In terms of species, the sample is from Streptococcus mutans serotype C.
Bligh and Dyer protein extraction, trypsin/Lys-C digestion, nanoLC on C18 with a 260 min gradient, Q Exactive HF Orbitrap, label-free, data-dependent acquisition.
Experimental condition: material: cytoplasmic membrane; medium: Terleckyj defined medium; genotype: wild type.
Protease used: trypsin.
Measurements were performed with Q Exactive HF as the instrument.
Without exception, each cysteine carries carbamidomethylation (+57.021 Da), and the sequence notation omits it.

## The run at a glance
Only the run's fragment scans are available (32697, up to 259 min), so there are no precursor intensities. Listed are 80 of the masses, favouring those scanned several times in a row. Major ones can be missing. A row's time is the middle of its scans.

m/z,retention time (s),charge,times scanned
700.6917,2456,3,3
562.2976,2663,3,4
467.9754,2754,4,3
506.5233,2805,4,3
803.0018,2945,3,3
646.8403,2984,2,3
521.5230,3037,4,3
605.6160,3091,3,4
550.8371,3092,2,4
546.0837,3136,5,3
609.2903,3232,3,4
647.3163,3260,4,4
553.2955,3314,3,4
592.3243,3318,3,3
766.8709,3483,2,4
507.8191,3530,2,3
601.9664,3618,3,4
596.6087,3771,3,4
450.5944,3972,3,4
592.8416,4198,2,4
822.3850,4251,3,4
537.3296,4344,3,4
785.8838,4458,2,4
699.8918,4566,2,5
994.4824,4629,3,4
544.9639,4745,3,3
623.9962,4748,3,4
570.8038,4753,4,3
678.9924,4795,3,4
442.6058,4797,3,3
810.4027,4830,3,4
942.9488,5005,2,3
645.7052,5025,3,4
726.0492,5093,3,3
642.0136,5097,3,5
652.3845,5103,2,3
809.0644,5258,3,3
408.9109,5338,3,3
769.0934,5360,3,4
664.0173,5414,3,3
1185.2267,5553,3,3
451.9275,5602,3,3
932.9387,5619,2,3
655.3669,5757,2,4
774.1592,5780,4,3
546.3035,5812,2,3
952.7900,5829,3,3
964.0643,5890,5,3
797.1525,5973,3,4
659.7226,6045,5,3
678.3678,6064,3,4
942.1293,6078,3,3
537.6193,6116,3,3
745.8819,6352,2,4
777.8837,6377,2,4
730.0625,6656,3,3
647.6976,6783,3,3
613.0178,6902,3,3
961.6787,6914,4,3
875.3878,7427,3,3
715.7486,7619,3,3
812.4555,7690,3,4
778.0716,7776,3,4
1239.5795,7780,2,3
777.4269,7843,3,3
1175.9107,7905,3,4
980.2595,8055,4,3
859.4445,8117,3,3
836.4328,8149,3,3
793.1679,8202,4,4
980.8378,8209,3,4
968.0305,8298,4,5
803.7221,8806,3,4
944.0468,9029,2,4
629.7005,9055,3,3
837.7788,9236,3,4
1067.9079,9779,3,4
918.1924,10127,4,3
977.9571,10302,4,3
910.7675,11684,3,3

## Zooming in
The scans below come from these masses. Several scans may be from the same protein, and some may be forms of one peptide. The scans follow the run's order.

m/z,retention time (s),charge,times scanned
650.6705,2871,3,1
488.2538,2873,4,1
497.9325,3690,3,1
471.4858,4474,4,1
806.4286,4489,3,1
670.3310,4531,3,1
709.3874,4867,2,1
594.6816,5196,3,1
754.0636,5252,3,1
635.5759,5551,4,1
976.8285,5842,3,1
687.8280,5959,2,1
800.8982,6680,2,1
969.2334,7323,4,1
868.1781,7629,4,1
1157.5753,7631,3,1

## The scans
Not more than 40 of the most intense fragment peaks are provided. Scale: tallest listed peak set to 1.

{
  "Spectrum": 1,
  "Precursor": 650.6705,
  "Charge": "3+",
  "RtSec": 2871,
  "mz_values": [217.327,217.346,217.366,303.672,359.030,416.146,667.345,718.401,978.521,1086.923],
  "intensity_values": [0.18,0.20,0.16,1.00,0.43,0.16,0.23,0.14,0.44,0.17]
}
Likeliest peptide: THSEVLFSAPYLKENSK (confidence 60%); else other (confidence 40%)
Source protein: Tellurite resistance protein (SMU_1645, Q8DSW3), if the peptide is right
Interpreted peaks:
667.345 b6
718.401 y6
978.521 y8

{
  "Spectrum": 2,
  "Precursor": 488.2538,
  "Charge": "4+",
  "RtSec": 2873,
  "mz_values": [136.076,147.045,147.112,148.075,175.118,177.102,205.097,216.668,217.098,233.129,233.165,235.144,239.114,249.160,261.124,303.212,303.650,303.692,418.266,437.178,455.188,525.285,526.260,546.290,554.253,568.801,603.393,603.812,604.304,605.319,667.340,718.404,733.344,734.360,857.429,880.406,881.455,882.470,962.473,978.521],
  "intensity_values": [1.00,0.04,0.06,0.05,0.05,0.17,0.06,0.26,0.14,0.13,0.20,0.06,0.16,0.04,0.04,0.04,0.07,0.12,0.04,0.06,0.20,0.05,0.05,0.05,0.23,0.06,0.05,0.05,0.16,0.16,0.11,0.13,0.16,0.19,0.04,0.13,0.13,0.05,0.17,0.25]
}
Likeliest peptide: THSEVLFSAPYLKENSK (confidence 99%)
Source protein: Tellurite resistance protein (SMU_1645, Q8DSW3)
Interpreted peaks:
136.076 imm(Y)
147.112 y1
233.129 PY-CO internal
239.114 b2
261.124 PY internal
437.178 b4-H2O
455.188 b4
525.285 y9²⁺
526.260 b10-H2O²⁺
554.253 b5
568.801 y10²⁺
605.319 y5
667.340 b6
718.404 y6
881.455 y7
978.521 y8

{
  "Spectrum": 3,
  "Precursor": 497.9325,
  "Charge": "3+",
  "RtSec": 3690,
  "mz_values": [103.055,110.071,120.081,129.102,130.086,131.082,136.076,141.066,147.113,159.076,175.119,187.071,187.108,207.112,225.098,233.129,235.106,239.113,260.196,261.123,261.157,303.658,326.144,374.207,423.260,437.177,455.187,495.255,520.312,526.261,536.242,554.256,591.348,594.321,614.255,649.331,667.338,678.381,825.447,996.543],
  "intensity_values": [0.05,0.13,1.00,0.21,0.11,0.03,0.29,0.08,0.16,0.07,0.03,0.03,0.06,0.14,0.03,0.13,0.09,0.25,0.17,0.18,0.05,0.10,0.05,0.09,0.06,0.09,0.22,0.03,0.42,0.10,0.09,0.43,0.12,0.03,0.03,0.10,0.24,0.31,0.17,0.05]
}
Relative to scan 2, the neutral mass is about 458.21 Da lighter. Shared peaks include that scan's b2, b4, b5, b6 and y1. Moved by the same mass: that scan's y6 to 260.196 (y2 here), y8 to 520.312 (y4 here).
Likeliest peptide: THSEVLFSAPYLK (confidence 99%)
Source protein: Tellurite resistance protein (SMU_1645, Q8DSW3)
Interpreted peaks:
110.071 imm(H)
120.081 imm(F)
129.102 y1-H2O
130.086 y1-NH3
131.082 SA-CO internal
136.076 imm(Y)
141.066 SA-H2O internal
147.113 y1
159.076 SA internal
207.112 FS-CO internal
225.098 HS internal
233.129 PY-CO internal
235.106 FS internal
239.113 b2
260.196 y2
261.123 PY internal
261.157 LF internal
326.144 b3
374.207 PYL internal
423.260 y3
437.177 b4-H2O
455.187 b4
520.312 y4
526.261 b10-H2O²⁺
536.242 b5-H2O
554.256 b5
591.348 y5
649.331 b6-H2O
667.338 b6
678.381 y6
825.447 y7

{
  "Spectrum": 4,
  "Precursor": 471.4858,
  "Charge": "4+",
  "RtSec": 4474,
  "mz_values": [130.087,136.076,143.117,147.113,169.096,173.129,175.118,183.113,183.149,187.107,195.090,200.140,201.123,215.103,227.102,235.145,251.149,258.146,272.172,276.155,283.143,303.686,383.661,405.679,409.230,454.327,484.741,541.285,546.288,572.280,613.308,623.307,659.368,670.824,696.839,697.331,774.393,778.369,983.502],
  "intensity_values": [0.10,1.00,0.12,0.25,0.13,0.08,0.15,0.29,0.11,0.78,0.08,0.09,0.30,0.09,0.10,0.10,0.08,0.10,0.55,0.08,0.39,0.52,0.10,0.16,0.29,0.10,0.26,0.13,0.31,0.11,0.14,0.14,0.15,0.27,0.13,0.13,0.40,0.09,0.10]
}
Likeliest peptide: LDVYFFDKDDHVLEK (confidence 99%)
Source protein: Tellurite resistance protein (SMU_1645, Q8DSW3)
Interpreted peaks:
130.087 y1-NH3
136.076 imm(Y)
147.113 y1
201.123 a2
258.146 y2-H2O
276.155 y2
572.280 b9²⁺
623.307 y10²⁺
696.839 y11²⁺
778.369 y12²⁺
983.502 y8

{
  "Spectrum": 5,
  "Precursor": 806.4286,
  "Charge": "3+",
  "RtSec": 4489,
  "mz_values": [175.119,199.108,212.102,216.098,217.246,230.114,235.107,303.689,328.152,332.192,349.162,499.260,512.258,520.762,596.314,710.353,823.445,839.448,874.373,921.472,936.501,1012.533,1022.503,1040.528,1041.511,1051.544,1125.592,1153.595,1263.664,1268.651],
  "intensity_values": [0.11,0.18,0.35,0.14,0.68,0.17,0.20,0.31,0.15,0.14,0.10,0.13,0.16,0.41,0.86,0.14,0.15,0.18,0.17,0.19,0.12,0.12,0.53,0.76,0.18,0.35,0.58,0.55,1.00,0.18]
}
Likeliest peptide: RLPNWTANSIPETLLNPHNTK via the M+1 peak (confidence 90%)
Source protein: Tellurite resistance protein (SMU_1645, Q8DSW3)
Interpreted peaks:
175.119 b3-H2O²⁺
212.102 PN internal
216.098 NT internal
349.162 NPH internal
499.260 y4
512.258 b9-NH3²⁺
520.762 b9²⁺
596.314 y5
710.353 y6
823.445 y7
839.448 b7
1012.533 a9
1022.503 b9-H2O
1040.528 b9
1153.595 b10
1263.664 y11

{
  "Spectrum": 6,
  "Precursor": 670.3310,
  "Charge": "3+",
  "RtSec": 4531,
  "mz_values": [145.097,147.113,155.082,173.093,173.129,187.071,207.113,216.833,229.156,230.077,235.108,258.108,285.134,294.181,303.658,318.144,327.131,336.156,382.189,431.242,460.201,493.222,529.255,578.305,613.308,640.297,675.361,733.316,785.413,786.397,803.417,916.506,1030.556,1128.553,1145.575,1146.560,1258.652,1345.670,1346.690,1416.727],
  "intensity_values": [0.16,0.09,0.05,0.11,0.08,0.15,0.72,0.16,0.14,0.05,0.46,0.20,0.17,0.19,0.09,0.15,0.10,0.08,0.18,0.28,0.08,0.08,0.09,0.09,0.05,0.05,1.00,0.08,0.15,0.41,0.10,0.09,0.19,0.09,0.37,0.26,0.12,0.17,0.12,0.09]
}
Likeliest peptide: YATAGEASIDNIQPFHFK (confidence 99%)
Source protein: Amidophosphoribosyltransferase (purF, A0AAX1K2K2)
Interpreted peaks:
145.097 AT-CO internal
147.113 y1
155.082 AT-H2O internal
173.093 AT internal
187.071 GE internal
207.113 a2
230.077 DN internal
235.108 b2
258.108 AGE internal
285.134 FH internal
294.181 y2
318.144 b3-H2O
336.156 b3
382.189 PFH internal
431.242 y3
529.255 PFHF internal
578.305 y4
675.361 y5
733.316 b8-H2O
786.397 y6-NH3
803.417 y6
916.506 y7
1030.556 y8
1128.553 y9-NH3
1145.575 y9
1258.652 y10
1416.727 y12

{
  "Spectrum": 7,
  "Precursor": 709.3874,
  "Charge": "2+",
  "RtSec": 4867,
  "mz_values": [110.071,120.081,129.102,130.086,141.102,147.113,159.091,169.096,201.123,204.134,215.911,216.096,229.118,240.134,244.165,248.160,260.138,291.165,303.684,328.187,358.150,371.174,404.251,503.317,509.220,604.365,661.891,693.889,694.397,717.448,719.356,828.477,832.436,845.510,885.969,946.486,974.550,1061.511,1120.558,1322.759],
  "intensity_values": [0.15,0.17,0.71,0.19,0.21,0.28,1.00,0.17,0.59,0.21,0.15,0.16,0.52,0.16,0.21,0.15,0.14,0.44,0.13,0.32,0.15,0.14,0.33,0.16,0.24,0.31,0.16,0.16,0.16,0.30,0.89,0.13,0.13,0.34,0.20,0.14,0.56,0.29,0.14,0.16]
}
Likeliest peptide: VGTWEQLTVLSGK (confidence 99%)
Source protein: Tellurite resistance protein (SMU_1645, Q8DSW3)
Interpreted peaks:
129.102 a2
130.086 y1-NH3
147.113 y1
159.091 imm(W)
201.123 TV internal
204.134 y2
240.134 b3-H2O
291.165 y3
404.251 y4
503.317 y5
604.365 y6
717.448 y7
828.477 y8-NH3
845.510 y8
974.550 y9
Further peaks fit a co-eluting peptide: NGWDNLPICMAK (2+), giving b3 358.150, y4 509.220, y6 719.356, y7 832.436, y8 946.486, y9 1061.511

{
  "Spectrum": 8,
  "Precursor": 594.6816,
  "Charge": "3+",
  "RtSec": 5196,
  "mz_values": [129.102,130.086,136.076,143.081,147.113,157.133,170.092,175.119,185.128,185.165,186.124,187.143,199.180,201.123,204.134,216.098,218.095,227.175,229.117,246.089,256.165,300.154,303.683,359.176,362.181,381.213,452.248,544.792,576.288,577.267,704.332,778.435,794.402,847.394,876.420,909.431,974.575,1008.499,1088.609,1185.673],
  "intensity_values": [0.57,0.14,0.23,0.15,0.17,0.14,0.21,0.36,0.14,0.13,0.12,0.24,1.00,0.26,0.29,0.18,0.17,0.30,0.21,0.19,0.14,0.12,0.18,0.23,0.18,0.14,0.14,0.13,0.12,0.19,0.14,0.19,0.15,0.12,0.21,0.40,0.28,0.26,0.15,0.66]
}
Likeliest peptide: LIAALDPNGFRPLSIGK (confidence 90%)
Source protein: Amidophosphoribosyltransferase (purF, A0AAX1K2K2)
Interpreted peaks:
129.102 y1-H2O
130.086 y1-NH3
147.113 y1
186.124 y2-H2O
199.180 a2
204.134 y2
227.175 b2
256.165 IAA internal
300.154 ALD internal
778.435 y15²⁺
974.575 y9
1088.609 y10
1185.673 y11
Further peaks fit a co-eluting peptide: NMISTQVVDNDLASFK (3+), giving b2 246.089, b3 359.176, y3 381.213, y4 452.248, y7 794.402, y8 909.431, y9 1008.499

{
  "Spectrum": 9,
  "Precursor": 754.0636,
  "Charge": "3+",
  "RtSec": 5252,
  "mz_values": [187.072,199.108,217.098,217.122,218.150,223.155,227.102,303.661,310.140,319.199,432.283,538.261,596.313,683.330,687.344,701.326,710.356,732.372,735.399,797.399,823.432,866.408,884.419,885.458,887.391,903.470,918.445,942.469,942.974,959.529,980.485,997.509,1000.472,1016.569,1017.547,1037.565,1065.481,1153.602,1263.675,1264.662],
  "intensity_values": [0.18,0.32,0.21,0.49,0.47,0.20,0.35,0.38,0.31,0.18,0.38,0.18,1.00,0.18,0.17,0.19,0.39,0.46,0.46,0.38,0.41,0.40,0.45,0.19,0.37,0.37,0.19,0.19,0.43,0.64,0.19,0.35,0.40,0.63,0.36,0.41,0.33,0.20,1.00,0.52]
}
Likeliest peptide: LPNWTANSIPETLLNPHNTK (confidence 90%)
Source protein: Tellurite resistance protein (SMU_1645, Q8DSW3)
Interpreted peaks:
596.313 y5
710.356 y6
797.399 b7
823.432 y7
866.408 b8-H2O
884.419 b8
980.485 b9-NH3
997.509 b9
1037.565 y9
1263.675 y11

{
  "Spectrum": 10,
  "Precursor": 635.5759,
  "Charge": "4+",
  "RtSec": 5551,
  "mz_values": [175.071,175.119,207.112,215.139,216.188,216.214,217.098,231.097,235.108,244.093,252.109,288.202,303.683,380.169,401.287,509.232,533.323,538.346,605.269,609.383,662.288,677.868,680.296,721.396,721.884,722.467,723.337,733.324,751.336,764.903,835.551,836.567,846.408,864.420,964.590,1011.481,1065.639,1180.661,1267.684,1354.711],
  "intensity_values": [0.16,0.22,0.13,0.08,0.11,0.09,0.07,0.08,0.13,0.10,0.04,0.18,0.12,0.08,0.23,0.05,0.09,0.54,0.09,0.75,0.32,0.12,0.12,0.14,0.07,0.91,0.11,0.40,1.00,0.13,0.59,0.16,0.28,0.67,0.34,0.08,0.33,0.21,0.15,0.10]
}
Likeliest peptide: ELEHNGAIFSSSSDTEILAHLIR (confidence 99%)
Source protein: Amidophosphoribosyltransferase (purF, A0AAX1K2K2)
Interpreted peaks:
175.071 SS internal
175.119 y1
207.112 FS-CO internal
215.139 a2
217.098 FS-H2O internal
231.097 TE internal
235.108 FS internal
252.109 HN internal
288.202 y2
380.169 HNGA internal
401.287 y3
509.232 b4
533.323 y9²⁺
538.346 y4
605.269 b5-H2O
609.383 y5
662.288 b6-H2O
677.868 y12²⁺
680.296 b6
722.467 y6
723.337 a7
733.324 b7-H2O
751.336 b7
764.903 y14²⁺
835.551 y7
846.408 b8-H2O
864.420 b8
964.590 y8
1011.481 b9
1065.639 y9
1180.661 y10
1267.684 y11

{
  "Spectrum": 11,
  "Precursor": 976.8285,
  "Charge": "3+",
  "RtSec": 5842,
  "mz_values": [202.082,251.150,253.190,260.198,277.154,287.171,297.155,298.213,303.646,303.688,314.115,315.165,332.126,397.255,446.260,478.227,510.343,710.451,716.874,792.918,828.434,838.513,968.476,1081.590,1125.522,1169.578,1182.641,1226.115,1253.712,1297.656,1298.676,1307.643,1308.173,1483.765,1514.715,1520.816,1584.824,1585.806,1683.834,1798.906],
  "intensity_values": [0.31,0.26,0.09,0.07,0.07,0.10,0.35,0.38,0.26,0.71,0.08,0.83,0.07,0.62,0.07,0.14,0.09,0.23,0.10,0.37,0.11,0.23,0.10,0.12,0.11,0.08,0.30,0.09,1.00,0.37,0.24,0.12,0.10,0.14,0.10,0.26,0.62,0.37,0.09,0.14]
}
Likeliest peptide: NSLYLTMLGHDVTSVDTNEQSLIHLK (confidence 99%)
Source protein: Tellurite resistance protein (SMU_1645, Q8DSW3)
Interpreted peaks:
202.082 b2
251.150 IH internal
260.198 y2
277.154 LY internal
287.171 a3
297.155 b3-H2O
315.165 b3
397.255 y3
478.227 b4
510.343 y4
710.451 y6
792.918 y14²⁺
838.513 y7
968.476 y17²⁺
1081.590 y9
1169.578 y21²⁺
1182.641 y10
1226.115 y22²⁺
1297.656 y11
1298.676 y23-H2O²⁺
1307.643 y23²⁺
1483.765 y13
1514.715 b14-H2O
1584.824 y14
1798.906 y16

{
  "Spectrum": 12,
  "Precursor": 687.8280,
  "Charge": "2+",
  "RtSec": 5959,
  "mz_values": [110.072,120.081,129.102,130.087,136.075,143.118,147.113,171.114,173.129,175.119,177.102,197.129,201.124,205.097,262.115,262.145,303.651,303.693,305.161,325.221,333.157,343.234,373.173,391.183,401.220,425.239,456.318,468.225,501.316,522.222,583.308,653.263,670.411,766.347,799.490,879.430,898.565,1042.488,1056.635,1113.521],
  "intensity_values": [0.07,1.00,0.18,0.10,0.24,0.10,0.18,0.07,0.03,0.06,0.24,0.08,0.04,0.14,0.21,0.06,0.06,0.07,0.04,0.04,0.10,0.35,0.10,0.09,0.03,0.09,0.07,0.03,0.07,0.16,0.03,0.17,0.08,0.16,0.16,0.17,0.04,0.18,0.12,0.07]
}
Likeliest peptide: GGFAYLLMMEDK (confidence 99%)
Source protein: Amidophosphoribosyltransferase (purF, A0AAX1K2K2)
Interpreted peaks:
120.081 imm(F)
129.102 y1-H2O
130.087 y1-NH3
136.075 imm(Y)
147.113 y1
262.115 b3
262.145 y2
305.161 a4
333.157 b4
373.173 y3-H2O
391.183 y3
522.222 y4
653.263 y5
766.347 y6
879.430 y7
1042.488 y8
1113.521 b10
Further peaks fit a co-eluting peptide: GFLGTVITEIPVK (2+), giving b2 205.097, y3 343.234, y4 456.318, y7 799.490, y8 898.565, y10 1056.635

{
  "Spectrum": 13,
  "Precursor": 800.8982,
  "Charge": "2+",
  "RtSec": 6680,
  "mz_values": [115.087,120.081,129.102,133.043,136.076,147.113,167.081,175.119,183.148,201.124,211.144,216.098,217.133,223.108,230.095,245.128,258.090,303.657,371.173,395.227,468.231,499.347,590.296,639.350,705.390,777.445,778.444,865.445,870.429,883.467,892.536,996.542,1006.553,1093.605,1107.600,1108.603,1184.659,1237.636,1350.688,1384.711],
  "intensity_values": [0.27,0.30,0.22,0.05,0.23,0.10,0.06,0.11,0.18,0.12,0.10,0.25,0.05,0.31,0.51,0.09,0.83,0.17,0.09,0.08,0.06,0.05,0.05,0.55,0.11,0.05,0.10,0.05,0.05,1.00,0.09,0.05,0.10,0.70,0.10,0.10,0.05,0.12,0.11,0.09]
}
Likeliest peptide: SYPCPIPFPFTFK (confidence 99%)
Source protein: Tellurite resistance protein (SMU_1645, Q8DSW3)
Interpreted peaks:
120.081 imm(F)
129.102 y1-H2O
133.043 imm(C(cam))
136.076 imm(Y)
147.113 y1
183.148 PI-CO internal
211.144 PI internal
217.133 PF-CO internal
223.108 a2
230.095 PC-CO internal
245.128 PF internal
258.090 PC internal
371.173 CPI internal
395.227 y3
590.296 PFPFT internal
639.350 y5
883.467 y7
996.542 y8
1093.605 y9
1350.688 y11

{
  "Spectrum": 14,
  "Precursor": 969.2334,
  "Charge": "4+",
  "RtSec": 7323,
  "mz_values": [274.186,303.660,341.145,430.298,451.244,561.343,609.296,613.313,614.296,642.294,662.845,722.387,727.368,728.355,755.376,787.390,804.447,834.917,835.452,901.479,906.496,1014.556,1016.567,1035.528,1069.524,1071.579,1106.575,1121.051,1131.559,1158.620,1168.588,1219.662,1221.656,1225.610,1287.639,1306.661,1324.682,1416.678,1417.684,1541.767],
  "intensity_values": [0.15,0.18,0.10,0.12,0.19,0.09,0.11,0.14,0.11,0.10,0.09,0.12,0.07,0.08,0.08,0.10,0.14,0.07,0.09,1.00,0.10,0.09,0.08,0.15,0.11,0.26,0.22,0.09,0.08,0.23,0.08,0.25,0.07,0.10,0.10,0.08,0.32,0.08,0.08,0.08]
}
Likeliest peptide: EFKHEADIVVGVPNSSLSAAMGFAEESGLPNEMGLIK (confidence 90%)
Source protein: Amidophosphoribosyltransferase (purF, A0AAX1K2K2)
Interpreted peaks:
341.145 PNE internal
430.298 y4
451.244 y8²⁺
561.343 y5
613.313 b11²⁺
662.845 b12²⁺
728.355 b21³⁺
787.390 y7-NH3
901.479 y8
1014.556 y9
1069.524 b9
1071.579 y10
1158.620 y11
1168.588 b10
1225.610 b11
1287.639 y12
1306.661 b12-H2O
1324.682 b12
1416.678 y13
1417.684 y13 13C

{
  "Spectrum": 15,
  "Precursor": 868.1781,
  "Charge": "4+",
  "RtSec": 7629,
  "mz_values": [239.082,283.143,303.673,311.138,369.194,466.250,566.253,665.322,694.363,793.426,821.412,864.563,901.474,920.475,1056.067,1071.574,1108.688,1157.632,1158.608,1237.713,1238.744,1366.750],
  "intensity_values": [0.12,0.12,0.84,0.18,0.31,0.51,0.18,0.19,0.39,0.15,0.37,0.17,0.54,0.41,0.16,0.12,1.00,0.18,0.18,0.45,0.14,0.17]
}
Against scan 14, the neutral mass is about 404.22 Da lighter. Recurring here: that scan's y8, y10 and y11. Shifted by that mass: scan 14's b12 to 920.475 (b9 here).
Likeliest peptide: HEADIVVGVPNSSLSAAMGFAEESGLPNEMGLIK (confidence 60%); else other (confidence 40%)
Source protein: Amidophosphoribosyltransferase (purF, A0AAX1K2K2), if the peptide is right
Interpreted peaks:
566.253 b5
665.322 b6
821.412 b8
901.474 y8
920.475 b9
1071.574 y10
1158.608 y11

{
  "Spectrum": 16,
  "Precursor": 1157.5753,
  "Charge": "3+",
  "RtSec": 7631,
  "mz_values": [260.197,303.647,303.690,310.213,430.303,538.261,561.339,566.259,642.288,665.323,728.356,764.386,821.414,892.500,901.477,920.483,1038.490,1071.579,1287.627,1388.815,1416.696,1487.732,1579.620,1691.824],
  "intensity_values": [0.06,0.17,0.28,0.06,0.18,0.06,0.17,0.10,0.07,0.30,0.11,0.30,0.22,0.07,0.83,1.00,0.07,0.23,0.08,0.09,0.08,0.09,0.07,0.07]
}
Likeliest peptide: HEADIVVGVPNSSLSAAMGFAEESGLPNEMGLIK via the M+1 peak (confidence 90%)
Source protein: Amidophosphoribosyltransferase (purF, A0AAX1K2K2)
Interpreted peaks:
260.197 y2
430.303 y4
538.261 a5
561.339 y5
566.259 b5
642.288 PNEMGL internal
665.323 b6
764.386 b7
821.414 b8
901.477 y8
920.483 b9
1071.579 y10
1287.627 b13-H2O
1416.696 y13
1487.732 y14
1691.824 y16

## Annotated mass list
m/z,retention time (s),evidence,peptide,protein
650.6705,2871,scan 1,THSEVLFSAPYLKENSK (uncertain),"Tellurite resistance protein (Q8DSW3), if the peptide is right"
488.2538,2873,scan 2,THSEVLFSAPYLKENSK,Tellurite resistance protein (Q8DSW3)
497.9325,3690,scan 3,THSEVLFSAPYLK,Tellurite resistance protein (Q8DSW3)
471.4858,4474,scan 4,LDVYFFDKDDHVLEK,Tellurite resistance protein (Q8DSW3)
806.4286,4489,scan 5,RLPNWTANSIPETLLNPHNTK via the M+1 peak,Tellurite resistance protein (Q8DSW3)
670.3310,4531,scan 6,YATAGEASIDNIQPFHFK,purF
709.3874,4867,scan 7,VGTWEQLTVLSGK,Tellurite resistance protein (Q8DSW3)
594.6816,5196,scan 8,LIAALDPNGFRPLSIGK,purF
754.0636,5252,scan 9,LPNWTANSIPETLLNPHNTK,Tellurite resistance protein (Q8DSW3)
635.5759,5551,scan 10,ELEHNGAIFSSSSDTEILAHLIR,purF
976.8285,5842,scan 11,NSLYLTMLGHDVTSVDTNEQSLIHLK,Tellurite resistance protein (Q8DSW3)
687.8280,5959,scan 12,GGFAYLLMMEDK,purF
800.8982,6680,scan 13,SYPCPIPFPFTFK,Tellurite resistance protein (Q8DSW3)
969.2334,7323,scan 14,EFKHEADIVVGVPNSSLSAAMGFAEESGLPNEMGLIK,purF
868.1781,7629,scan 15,HEADIVVGVPNSSLSAAMGFAEESGLPNEMGLIK (uncertain),"purF, if the peptide is right"
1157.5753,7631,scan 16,HEADIVVGVPNSSLSAAMGFAEESGLPNEMGLIK via the M+1 peak,purF

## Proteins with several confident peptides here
- Scans 2, 3, 4, 5, 7, 9, 11 and 13: 8 peptides of Tellurite resistance protein (SMU_1645, Q8DSW3). These scans cover residues 15-63, 113-129, 140-165 and 235-247 of its 293 residues. Scan 1 may belong here too.
- Scans 6, 8, 10, 12, 14 and 16: 6 peptides of Amidophosphoribosyltransferase (purF, A0AAX1K2K2). These scans cover residues 85-102, 125-147, 167-195 and 281-317 of its 479 residues. Scan 15 may belong here too.